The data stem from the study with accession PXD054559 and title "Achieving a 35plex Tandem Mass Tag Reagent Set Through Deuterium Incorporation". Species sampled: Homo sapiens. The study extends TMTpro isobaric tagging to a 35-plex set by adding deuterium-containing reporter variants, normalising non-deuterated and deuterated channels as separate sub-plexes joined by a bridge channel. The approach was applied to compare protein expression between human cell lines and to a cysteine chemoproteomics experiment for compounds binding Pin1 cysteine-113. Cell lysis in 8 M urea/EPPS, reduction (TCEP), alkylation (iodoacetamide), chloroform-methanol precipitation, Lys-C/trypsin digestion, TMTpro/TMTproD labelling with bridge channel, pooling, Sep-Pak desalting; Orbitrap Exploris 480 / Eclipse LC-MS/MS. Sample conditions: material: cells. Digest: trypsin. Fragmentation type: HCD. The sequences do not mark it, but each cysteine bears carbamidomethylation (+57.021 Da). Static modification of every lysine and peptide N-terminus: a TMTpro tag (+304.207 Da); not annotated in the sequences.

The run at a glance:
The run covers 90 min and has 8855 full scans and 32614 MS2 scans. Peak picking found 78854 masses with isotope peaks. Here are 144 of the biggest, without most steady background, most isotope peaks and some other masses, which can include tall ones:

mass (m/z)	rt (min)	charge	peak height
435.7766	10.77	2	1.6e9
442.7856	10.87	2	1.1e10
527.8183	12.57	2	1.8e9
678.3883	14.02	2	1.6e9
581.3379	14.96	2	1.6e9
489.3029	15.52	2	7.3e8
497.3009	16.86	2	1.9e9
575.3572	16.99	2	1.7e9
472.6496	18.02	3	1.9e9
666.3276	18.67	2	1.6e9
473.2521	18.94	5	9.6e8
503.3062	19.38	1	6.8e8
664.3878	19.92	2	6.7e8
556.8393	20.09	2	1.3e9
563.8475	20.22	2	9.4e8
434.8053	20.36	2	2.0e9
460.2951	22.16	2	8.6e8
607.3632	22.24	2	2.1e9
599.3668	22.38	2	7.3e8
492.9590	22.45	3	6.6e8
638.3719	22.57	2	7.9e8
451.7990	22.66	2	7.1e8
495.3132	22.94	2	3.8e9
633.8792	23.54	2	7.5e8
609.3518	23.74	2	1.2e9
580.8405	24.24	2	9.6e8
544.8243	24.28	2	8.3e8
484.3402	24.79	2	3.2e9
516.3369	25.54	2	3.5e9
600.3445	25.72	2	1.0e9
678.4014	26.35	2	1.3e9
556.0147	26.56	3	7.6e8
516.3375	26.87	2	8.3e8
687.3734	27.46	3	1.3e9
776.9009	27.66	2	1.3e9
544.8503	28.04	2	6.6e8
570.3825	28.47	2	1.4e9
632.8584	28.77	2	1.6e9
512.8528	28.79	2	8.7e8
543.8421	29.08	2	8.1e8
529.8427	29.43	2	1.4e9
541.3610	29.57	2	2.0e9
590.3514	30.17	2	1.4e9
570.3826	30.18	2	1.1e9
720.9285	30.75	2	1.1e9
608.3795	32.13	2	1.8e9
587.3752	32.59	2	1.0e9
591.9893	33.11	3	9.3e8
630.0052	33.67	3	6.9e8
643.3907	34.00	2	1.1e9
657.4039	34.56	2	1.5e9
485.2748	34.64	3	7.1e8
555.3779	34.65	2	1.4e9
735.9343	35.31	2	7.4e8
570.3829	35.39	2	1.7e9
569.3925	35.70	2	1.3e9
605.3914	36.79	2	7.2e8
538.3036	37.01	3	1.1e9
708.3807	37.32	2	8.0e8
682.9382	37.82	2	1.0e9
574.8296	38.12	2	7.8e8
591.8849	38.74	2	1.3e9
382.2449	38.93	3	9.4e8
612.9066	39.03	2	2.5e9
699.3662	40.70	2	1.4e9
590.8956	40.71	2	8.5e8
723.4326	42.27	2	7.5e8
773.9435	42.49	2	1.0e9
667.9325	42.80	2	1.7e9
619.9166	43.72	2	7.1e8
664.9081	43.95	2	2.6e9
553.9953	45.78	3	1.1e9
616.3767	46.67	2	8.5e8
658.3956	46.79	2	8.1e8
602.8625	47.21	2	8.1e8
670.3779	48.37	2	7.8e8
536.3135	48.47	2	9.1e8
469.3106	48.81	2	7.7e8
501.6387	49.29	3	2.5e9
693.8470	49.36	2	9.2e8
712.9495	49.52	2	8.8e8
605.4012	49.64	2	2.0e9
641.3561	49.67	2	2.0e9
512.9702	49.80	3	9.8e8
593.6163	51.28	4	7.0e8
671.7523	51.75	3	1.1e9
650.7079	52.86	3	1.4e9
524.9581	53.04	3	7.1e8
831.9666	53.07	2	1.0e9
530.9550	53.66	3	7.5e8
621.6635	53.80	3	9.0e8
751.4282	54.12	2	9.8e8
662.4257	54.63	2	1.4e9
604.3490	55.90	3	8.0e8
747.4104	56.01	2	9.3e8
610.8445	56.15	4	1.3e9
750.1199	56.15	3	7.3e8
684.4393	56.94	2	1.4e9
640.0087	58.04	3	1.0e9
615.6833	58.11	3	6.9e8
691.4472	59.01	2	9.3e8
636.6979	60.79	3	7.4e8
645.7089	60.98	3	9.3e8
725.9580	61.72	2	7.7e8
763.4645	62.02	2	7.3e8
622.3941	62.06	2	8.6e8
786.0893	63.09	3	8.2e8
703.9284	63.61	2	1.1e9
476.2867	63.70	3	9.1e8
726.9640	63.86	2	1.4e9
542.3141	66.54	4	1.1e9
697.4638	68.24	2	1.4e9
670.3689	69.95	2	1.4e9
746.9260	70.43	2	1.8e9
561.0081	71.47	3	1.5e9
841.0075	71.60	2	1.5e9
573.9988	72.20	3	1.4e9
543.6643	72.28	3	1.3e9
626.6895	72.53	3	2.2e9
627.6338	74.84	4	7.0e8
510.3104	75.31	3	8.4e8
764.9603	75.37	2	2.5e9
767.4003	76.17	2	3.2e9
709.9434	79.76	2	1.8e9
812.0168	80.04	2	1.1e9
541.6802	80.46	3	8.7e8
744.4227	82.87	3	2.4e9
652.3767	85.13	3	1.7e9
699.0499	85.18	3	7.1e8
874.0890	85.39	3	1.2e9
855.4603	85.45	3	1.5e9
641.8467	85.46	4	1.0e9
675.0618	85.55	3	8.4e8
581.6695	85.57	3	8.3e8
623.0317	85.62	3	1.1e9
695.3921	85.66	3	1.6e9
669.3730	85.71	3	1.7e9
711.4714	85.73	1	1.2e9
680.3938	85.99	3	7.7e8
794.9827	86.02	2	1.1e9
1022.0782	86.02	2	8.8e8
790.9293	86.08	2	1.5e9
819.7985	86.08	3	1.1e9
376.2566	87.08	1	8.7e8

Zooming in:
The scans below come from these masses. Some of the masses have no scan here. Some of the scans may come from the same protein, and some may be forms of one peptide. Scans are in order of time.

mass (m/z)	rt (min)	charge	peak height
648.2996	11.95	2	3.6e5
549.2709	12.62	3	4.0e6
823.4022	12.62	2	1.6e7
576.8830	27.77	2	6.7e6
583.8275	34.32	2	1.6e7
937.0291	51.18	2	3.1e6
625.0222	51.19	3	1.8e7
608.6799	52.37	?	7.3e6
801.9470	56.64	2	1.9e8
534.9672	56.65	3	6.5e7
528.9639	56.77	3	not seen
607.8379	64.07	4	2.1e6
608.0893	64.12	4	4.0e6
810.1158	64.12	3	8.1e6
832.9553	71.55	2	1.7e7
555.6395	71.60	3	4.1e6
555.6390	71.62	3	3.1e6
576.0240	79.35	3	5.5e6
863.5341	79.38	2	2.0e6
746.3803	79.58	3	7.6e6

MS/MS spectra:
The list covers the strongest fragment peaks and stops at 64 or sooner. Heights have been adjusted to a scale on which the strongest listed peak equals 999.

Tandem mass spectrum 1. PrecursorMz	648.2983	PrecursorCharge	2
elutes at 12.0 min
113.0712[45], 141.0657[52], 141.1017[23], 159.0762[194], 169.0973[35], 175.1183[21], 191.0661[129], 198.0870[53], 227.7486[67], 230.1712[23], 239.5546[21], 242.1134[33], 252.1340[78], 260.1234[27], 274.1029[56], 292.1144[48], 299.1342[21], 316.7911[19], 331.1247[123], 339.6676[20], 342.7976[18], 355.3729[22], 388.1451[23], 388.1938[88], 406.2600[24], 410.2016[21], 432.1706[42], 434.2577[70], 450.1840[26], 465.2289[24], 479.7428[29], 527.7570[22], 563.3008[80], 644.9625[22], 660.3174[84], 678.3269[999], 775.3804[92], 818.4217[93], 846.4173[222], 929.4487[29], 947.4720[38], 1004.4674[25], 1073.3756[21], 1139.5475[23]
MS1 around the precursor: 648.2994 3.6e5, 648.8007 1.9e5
What it could be:
1. EEDPATGTGD	very strong, 99%
Protein: Ubiquitin carboxyl-terminal hydrolase 5 (USP5, P45974)
Fragment ions: 141.0657 int(TG-H2O) | 141.1017 int(PA-CO) | 159.0762 int(TG) | 169.0973 int(PA) | 191.0661 y2 | 242.1134 int(TGT-H2O) | 260.1234 int(TGT) | 274.1029 y3-H2O | 292.1144 y3 | 331.1247 y4-H2O | 406.2600 a1 | 432.1706 y5-H2O | 434.2577 b1 | 450.1840 y5 | 563.3008 b2 | 660.3174 b3-H2O | 678.3269 b3 | 775.3804 b4 | 818.4217 a5 | 846.4173 b5 | 929.4487 b6-H2O | 947.4720 b6

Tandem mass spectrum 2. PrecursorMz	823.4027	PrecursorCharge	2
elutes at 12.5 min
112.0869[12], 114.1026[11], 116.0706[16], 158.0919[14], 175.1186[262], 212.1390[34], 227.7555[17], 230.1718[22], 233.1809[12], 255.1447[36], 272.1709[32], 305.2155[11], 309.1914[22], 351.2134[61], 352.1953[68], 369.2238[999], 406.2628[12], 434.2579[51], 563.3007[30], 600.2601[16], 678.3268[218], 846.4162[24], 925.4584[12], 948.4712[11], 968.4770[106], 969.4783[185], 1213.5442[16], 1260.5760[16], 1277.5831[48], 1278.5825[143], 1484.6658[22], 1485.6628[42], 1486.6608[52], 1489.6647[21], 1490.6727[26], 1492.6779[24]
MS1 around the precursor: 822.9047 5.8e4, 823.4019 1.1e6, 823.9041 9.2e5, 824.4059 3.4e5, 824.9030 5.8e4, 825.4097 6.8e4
Relative to scan 1, this peptide measures about 350.21 Da heavier. Shared peaks include scan 1's b1, b2, b3 and b5.
What it could be:
1. EEDPATGTGDPPR	very strong, 99%
Protein: Ubiquitin carboxyl-terminal hydrolase 5 (USP5, P45974)
Fragment ions: 112.0869 imm(R-NH3) | 158.0919 y1-NH3 | 175.1186 y1 | 255.1447 y2-NH3 | 272.1709 y2 | 305.2155 tag ion | 351.2134 y3-H2O | 352.1953 y3-NH3 | 369.2238 y3 | 406.2628 a1 | 434.2579 b1 | 563.3007 b2 | 678.3268 b3 | 846.4162 b5 | 968.4770 y10 | 1277.5831 b10

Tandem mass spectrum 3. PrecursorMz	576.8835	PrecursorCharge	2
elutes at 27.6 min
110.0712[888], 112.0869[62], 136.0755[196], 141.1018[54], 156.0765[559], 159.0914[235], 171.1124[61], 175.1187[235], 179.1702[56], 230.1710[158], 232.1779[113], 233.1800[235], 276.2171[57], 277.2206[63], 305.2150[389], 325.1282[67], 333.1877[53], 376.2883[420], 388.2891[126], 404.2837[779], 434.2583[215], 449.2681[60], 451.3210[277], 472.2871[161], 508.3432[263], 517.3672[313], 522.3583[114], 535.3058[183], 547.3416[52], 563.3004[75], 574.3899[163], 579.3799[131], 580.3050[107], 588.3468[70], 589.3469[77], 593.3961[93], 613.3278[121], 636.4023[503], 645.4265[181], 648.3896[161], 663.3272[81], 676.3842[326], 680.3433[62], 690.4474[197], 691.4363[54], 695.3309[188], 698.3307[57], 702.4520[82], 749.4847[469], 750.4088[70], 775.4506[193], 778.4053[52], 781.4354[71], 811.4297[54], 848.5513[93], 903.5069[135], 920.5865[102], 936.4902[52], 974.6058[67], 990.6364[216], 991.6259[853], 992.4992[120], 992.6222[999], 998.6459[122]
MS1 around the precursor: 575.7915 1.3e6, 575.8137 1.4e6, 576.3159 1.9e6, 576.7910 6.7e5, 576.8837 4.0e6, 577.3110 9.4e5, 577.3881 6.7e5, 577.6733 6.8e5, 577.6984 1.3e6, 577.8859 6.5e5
What it could be: unassigned

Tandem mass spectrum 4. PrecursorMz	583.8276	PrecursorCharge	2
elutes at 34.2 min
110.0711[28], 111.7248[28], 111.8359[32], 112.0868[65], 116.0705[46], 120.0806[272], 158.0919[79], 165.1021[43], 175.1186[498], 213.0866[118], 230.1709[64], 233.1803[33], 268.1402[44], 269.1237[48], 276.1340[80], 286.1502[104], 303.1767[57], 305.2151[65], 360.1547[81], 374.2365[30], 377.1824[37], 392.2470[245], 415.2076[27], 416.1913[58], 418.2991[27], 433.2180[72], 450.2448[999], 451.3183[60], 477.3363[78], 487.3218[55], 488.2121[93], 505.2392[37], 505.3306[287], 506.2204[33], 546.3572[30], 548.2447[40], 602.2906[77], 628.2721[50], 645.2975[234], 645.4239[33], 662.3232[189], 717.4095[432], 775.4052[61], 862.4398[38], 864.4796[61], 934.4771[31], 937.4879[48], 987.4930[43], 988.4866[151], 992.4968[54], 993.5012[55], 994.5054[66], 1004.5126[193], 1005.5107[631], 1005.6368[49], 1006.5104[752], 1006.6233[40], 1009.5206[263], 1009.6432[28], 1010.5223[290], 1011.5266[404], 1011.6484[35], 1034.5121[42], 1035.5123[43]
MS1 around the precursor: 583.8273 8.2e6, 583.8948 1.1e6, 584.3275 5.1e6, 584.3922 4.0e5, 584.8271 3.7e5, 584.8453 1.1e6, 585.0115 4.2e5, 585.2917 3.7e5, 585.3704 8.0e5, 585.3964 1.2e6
What it could be:
1. SIPDFQR	very strong, 98%
Protein: Ubiquitin carboxyl-terminal hydrolase 5 (USP5, P45974)
Fragment ions: 112.0868 imm(R-NH3) | 120.0806 imm(F) | 158.0919 y1-NH3 | 175.1186 y1 | 213.0866 int(PD) | 276.1340 int(FQ) | 286.1502 y2-NH3 | 303.1767 y2 | 305.2151 tag ion | 360.1547 int(PDF) | 392.2470 b1 | 433.2180 y3-NH3 | 450.2448 y3 | 477.3363 a2 | 487.3218 b2-H2O | 488.2121 int(PDFQ) | 505.3306 b2 | 548.2447 y4-NH3 | 645.2975 y5-NH3 | 662.3232 y5 | 717.4095 b4 | 775.4052 y6 | 864.4796 b5

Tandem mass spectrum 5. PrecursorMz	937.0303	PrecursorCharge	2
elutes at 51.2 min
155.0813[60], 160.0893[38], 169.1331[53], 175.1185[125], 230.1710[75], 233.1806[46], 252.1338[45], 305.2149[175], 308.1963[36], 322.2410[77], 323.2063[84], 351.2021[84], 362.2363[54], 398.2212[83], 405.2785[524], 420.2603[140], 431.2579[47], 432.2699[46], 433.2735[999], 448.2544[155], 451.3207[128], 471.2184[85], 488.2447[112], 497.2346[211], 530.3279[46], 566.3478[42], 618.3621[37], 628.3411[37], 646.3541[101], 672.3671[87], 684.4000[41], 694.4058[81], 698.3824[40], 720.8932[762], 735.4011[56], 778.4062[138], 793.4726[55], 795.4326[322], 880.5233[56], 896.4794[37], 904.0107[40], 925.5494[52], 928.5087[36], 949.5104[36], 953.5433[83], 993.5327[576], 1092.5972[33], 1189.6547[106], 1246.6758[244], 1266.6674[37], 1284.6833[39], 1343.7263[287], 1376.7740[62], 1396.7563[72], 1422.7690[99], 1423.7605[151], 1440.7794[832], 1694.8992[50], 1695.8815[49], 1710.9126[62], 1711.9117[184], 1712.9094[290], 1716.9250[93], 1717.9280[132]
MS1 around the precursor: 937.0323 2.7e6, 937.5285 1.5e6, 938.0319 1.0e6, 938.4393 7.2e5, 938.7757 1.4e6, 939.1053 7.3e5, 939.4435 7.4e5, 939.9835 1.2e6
What it could be:
1. QPPGPVPTPPLPSER	very strong, 99%
Protein: ARF GTPase-activating protein GIT1 (GIT1, Q9Y2X7)
Fragment ions: 155.0813 int(PG) | 175.1185 y1 | 252.1338 int(PPG) | 305.2149 tag ion | 308.1963 int(PPL) | 351.2021 int(PGPV) | 398.2212 y7^2+ | 405.2785 a1 | 433.2735 b1 | 448.2544 int(PPGPV) | 471.2184 y4-NH3 | 488.2447 y4 | 530.3279 b2 | 672.3671 y13^2+ | 684.4000 b4 | 698.3824 y6 | 720.8932 y14^2+ | 778.4062 y7-NH3 | 795.4326 y7 | 880.5233 b6 | 896.4794 y8 | 928.5087 prec-NH3^2+ | 993.5327 y9 | 1092.5972 y10 | 1189.6547 y11 | 1246.6758 y12 | 1343.7263 y13 | 1422.7690 y14-H2O | 1423.7605 y14-NH3 | 1440.7794 y14

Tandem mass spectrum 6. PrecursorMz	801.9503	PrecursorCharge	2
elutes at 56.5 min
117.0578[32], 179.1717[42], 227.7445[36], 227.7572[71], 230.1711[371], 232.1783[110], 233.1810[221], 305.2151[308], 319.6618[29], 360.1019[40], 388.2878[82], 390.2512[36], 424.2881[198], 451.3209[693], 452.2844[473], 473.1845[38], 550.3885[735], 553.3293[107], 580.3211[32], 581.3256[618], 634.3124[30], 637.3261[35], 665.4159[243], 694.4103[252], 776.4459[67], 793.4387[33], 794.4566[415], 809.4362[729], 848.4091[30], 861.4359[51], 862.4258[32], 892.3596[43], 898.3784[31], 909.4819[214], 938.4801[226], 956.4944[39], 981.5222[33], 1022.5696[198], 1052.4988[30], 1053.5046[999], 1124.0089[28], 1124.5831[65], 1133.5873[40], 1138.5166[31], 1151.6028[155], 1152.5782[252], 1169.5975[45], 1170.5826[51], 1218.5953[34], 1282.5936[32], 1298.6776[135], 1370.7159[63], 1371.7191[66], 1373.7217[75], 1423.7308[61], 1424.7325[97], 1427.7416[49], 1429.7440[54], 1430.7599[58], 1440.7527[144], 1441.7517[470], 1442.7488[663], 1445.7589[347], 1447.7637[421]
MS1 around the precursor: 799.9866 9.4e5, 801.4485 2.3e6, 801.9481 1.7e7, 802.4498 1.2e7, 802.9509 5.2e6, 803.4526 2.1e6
What it could be:
1. FELDEDVK	very strong, 99%
Protein: Ubiquitin carboxyl-terminal hydrolase 5 (USP5, P45974)
Fragment ions: 305.2151 tag ion | 360.1019 int(DED) | 424.2881 a1 | 451.3209 y1 | 452.2844 b1 | 473.1845 int(LDED) | 550.3885 y2 | 553.3293 a2 | 581.3256 b2 | 665.4159 y3 | 694.4103 b3 | 776.4459 y4-H2O | 793.4387 prec-NH3^2+ | 794.4566 y4 | 809.4362 b4 | 909.4819 y5 | 938.4801 b5 | 1022.5696 y6 | 1053.5046 b6 | 1124.5831 a7 | 1151.6028 y7 | 1152.5782 b7

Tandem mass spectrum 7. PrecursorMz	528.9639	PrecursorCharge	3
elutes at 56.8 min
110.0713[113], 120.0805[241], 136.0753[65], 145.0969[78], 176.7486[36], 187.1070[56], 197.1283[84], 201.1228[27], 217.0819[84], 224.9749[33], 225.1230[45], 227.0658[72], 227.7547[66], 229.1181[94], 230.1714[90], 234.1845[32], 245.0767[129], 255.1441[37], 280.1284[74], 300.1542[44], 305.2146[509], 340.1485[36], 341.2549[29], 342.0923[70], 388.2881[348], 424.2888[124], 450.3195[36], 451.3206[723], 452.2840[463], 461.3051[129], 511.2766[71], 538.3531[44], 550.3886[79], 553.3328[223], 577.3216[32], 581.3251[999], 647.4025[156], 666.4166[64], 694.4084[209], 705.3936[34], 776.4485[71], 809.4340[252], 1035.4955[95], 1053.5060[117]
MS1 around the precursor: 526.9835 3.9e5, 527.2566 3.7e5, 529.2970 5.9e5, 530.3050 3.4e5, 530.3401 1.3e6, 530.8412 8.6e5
Against scan 6, the neutral mass is about 18.02 Da lighter. The peaks in common include scan 6's b1, b2, b3, b4, y1 and y2. Shifted by that mass: scan 6's b6 to 1035.4955, y3 to 647.4025, y4 to 776.4485.
What it could be:
1. FELDED[Dehydrated]VK	strong, 85%
Protein: Ubiquitin carboxyl-terminal hydrolase 5 (USP5, P45974)
Fragment ions: 120.0805 imm(F) | 201.1228 int(LD-CO) | 217.0819 int(DE-CO) | 227.0658 int(ED[Dehydrated]) | 229.1181 int(LD) | 245.0767 int(DE) | 305.2146 tag ion | 342.0923 int(DED[Dehydrated]) | 424.2888 a1 | 451.3206 y1 | 452.2840 b1 | 550.3886 y2 | 553.3328 a2 | 581.3251 b2 | 647.4025 y3 | 666.4166 a3 | 694.4084 b3 | 776.4485 y4 | 809.4340 b4 | 1035.4955 b6

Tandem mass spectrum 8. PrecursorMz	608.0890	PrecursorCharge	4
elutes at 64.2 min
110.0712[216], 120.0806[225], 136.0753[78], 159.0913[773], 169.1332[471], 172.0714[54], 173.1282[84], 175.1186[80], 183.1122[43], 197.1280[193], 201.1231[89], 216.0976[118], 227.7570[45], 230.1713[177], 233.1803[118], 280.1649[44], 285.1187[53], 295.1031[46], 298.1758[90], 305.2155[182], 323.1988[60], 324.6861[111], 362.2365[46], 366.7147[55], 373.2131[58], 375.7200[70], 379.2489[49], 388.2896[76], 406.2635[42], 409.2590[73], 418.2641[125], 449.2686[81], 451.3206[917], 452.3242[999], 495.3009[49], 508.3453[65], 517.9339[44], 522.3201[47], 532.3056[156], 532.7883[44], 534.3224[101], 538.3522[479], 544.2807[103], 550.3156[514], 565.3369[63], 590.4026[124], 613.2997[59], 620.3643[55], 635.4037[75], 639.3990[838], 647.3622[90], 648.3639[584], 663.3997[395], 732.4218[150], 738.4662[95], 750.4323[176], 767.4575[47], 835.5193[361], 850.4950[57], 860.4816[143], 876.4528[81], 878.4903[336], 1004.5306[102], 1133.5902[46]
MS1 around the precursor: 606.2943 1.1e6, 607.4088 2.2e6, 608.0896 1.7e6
What it could be:
1. GSTLSQWSLGNGTPVTSK at M+1	strong, 95%
Protein: Endoplasmic reticulum metallopeptidase 1 (ERMP1, Q7Z2K6)
Fragment ions: 159.0913 imm(W) | 169.1332 int(PV-CO) | 172.0714 int(GN) | 173.1282 int(LS-CO) | 183.1122 int(LS-H2O) | 197.1280 int(PV) | 201.1231 int(LS) | 216.0976 int(SQ) | 280.1649 int(TPV-H2O) | 298.1758 int(TPV) | 305.2155 tag ion | 362.2365 b1 | 409.2590 y5-H2O^2+ | 418.2641 y5^2+ | 449.2686 b2 | 451.3206 y1 | 522.3201 a3 | 532.3056 b3-H2O | 538.3522 y2 | 550.3156 b3 | 635.4037 a4 | 639.3990 y3 | 663.3997 b4 | 732.4218 b5-H2O | 738.4662 y4 | 750.4323 b5 | 835.5193 y5 | 850.4950 a6 | 860.4816 b6-H2O | 878.4903 b6 | 1133.5902 b8-H2O

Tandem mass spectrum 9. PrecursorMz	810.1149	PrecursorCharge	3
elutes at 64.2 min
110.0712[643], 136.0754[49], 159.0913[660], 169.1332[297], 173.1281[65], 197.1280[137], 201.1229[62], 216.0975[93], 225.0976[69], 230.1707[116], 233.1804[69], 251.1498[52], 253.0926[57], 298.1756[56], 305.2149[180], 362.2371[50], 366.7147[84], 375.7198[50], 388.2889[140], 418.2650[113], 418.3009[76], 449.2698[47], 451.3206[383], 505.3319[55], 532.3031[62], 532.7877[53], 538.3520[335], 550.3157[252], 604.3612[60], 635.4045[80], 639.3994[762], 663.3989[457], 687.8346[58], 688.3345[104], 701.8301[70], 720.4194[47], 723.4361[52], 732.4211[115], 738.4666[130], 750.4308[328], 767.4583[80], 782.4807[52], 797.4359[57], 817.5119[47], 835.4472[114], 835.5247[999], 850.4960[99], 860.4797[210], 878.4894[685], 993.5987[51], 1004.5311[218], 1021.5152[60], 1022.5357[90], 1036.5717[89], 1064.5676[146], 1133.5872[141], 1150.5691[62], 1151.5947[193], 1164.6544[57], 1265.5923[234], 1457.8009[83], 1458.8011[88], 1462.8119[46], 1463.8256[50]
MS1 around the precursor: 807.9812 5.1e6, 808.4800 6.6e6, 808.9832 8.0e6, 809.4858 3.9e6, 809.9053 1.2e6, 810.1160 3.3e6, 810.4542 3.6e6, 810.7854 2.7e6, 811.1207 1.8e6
What it could be:
1. GSTLSQWSLGNGTPVTSK	very strong, 99%
Protein: Endoplasmic reticulum metallopeptidase 1 (ERMP1, Q7Z2K6)
Fragment ions: 159.0913 imm(W) | 169.1332 int(PV-CO) | 173.1281 int(LS-CO) | 197.1280 int(PV) | 201.1229 int(LS) | 216.0975 int(SQ) | 298.1756 int(TPV) | 305.2149 tag ion | 362.2371 b1 | 418.2650 y5^2+ | 449.2698 b2 | 451.3206 y1 | 532.3031 b3-H2O | 538.3520 y2 | 550.3157 b3 | 635.4045 a4 | 639.3994 y3 | 663.3989 b4 | 732.4211 b5-H2O | 738.4666 y4 | 750.4308 b5 | 817.5119 y5-H2O | 835.5247 y5 | 850.4960 a6 | 860.4797 b6-H2O | 878.4894 b6 | 993.5987 y7 | 1036.5717 a7 | 1064.5676 b7 | 1133.5872 b8-H2O | 1151.5947 b8 | 1164.6544 y9

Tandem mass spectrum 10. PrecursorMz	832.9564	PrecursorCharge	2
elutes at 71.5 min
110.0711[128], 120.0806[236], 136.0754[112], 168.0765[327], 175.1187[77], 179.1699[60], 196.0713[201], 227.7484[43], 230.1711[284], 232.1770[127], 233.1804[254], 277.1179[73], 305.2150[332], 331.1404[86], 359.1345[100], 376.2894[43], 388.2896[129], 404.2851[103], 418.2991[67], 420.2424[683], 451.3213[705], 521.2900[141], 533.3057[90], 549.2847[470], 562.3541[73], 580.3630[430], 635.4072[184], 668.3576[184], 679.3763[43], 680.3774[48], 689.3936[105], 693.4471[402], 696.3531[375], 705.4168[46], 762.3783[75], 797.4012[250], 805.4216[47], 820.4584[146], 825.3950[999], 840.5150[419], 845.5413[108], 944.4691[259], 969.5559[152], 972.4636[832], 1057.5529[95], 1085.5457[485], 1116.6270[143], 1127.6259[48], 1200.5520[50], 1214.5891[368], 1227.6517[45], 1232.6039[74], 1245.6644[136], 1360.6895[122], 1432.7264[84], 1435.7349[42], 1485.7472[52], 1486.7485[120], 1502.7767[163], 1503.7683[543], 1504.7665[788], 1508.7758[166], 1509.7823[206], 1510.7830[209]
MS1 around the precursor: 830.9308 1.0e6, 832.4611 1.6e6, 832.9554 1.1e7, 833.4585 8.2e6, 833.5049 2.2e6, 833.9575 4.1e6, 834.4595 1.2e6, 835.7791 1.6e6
What it could be:
1. DEFEFLEK	very strong, 99%
Protein: E3 ubiquitin/ISG15 ligase TRIM25 (TRIM25, Q14258)
Fragment ions: 120.0806 imm(F) | 277.1179 int(EF) | 305.2150 tag ion | 420.2424 b1 | 451.3213 y1 | 521.2900 a2 | 549.2847 b2 | 562.3541 y2-H2O | 580.3630 y2 | 668.3576 a3 | 693.4471 y3 | 696.3531 b3 | 797.4012 a4 | 825.3950 b4 | 840.5150 y4 | 944.4691 a5 | 969.5559 y5 | 972.4636 b5 | 1057.5529 a6 | 1085.5457 b6 | 1116.6270 y6 | 1214.5891 b7 | 1227.6517 y7-H2O | 1245.6644 y7

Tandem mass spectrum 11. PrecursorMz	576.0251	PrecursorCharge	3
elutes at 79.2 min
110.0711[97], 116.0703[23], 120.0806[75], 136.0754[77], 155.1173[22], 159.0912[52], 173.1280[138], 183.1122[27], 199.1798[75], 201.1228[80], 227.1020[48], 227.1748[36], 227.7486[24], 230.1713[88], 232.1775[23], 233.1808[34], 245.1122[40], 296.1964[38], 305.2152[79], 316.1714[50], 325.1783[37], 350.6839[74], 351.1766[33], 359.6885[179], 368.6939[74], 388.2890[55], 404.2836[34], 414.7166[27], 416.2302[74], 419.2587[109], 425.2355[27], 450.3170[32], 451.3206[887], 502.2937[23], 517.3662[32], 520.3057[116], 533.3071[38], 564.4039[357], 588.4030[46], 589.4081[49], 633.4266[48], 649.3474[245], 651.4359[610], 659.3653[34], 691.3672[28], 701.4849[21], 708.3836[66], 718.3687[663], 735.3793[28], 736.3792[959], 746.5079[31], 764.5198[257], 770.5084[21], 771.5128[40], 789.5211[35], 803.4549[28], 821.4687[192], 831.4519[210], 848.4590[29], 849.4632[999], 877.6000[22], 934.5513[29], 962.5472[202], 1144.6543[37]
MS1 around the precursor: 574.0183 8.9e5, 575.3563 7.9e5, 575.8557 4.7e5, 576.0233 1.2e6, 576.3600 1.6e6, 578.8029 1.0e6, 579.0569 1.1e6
What it could be:
1. NTESLILSLK	very strong, 99%
Protein: Mitochondrial nucleoid-associated protein 1 (MTNAP1, Q9BSJ5)
Fragment ions: 173.1280 int(SL-CO) | 183.1122 int(SL-H2O) | 199.1798 int(LI-CO) | 201.1228 int(SL) | 227.1748 int(LI) | 305.2152 tag ion | 419.2587 b1 | 451.3206 y1 | 502.2937 b2-H2O | 520.3057 b2 | 564.4039 y2 | 633.4266 y3-H2O | 649.3474 b3 | 651.4359 y3 | 708.3836 a4 | 718.3687 b4-H2O | 736.3792 b4 | 746.5079 y4-H2O | 764.5198 y4 | 821.4687 a5 | 831.4519 b5-H2O | 849.4632 b5 | 877.6000 y5 | 934.5513 a6 | 962.5472 b6 | 1144.6543 b8-H2O

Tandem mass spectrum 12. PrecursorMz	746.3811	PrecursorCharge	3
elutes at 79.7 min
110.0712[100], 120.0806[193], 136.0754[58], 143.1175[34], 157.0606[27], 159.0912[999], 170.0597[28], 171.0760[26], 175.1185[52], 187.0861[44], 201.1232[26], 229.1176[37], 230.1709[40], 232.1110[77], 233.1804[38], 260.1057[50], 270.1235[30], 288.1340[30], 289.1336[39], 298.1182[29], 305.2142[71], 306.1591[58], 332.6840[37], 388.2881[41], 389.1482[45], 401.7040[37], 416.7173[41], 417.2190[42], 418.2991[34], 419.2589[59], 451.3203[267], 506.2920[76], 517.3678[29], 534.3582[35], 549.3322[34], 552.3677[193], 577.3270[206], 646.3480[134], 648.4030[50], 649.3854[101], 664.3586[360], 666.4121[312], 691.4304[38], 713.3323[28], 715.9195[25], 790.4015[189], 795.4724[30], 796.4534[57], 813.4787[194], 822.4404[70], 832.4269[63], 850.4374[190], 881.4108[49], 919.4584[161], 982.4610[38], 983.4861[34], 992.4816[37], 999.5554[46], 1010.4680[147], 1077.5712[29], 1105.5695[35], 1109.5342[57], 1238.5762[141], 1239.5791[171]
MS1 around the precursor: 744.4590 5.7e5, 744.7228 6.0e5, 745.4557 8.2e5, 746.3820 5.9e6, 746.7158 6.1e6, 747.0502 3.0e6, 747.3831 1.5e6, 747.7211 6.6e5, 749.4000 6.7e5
What it could be:
1. NSASWCVEWFNTK	very strong, 99%
Protein: E3 ubiquitin/ISG15 ligase TRIM25 (TRIM25, Q14258)
Fragment ions: 120.0806 imm(F) | 159.0912 imm(W) | 201.1232 int(VE-CO) | 229.1176 int(VE) | 232.1110 int(CV-CO) | 260.1057 int(CV) | 305.2142 tag ion | 389.1482 int(CVE) | 419.2589 b1 | 451.3203 y1 | 506.2920 b2 | 534.3582 y2-H2O | 549.3322 a3 | 552.3677 y2 | 577.3270 b3 | 646.3480 b4-H2O | 648.4030 y3-H2O | 649.3854 y3-NH3 | 664.3586 b4 | 666.4121 y3 | 795.4724 y4-H2O | 796.4534 y4-NH3 | 813.4787 y4 | 822.4404 a5 | 832.4269 b5-H2O | 850.4374 b5 | 999.5554 y5 | 1010.4680 b6 | 1109.5342 b7 | 1238.5762 b8 | 1239.5791 b8 iso1

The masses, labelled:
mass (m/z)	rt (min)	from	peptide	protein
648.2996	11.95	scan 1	EEDPATGTGD	USP5
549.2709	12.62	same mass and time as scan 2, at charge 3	EEDPATGTGDPPR	USP5
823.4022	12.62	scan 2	EEDPATGTGDPPR	USP5
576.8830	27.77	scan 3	unassigned	-
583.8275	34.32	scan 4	SIPDFQR	USP5
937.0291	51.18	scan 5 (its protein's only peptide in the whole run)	QPPGPVPTPPLPSER	GIT1 (rests on one peptide)
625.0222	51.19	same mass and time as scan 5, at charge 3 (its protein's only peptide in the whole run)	QPPGPVPTPPLPSER	GIT1 (rests on one peptide)
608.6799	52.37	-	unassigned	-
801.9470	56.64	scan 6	FELDEDVK	USP5
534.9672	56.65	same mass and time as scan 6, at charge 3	FELDEDVK	USP5
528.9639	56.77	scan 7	FELDED[Dehydrated]VK	USP5
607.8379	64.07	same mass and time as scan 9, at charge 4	GSTLSQWSLGNGTPVTSK	ERMP1
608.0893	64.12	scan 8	GSTLSQWSLGNGTPVTSK at M+1	ERMP1
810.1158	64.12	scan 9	GSTLSQWSLGNGTPVTSK	ERMP1
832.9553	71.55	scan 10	DEFEFLEK	TRIM25
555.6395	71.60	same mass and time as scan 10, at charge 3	DEFEFLEK	TRIM25
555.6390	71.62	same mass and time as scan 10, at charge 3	DEFEFLEK	TRIM25
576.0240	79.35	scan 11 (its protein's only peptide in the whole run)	NTESLILSLK	MTNAP1 (rests on one peptide)
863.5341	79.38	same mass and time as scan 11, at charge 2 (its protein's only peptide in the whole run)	NTESLILSLK	MTNAP1 (rests on one peptide)
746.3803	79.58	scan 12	NSASWCVEWFNTK	TRIM25

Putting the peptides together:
- Scans 1, 2, 4, 6 and 7: 4 peptides of Ubiquitin carboxyl-terminal hydrolase 5 (USP5, P45974). These scans cover residues 81-93, 114-121 and 346-352 of its 858 residues.
- Scans 10 and 12: 2 peptides of E3 ubiquitin/ISG15 ligase TRIM25 (TRIM25, Q14258). These scans cover residues 303-310 and 545-557 of its 630 residues.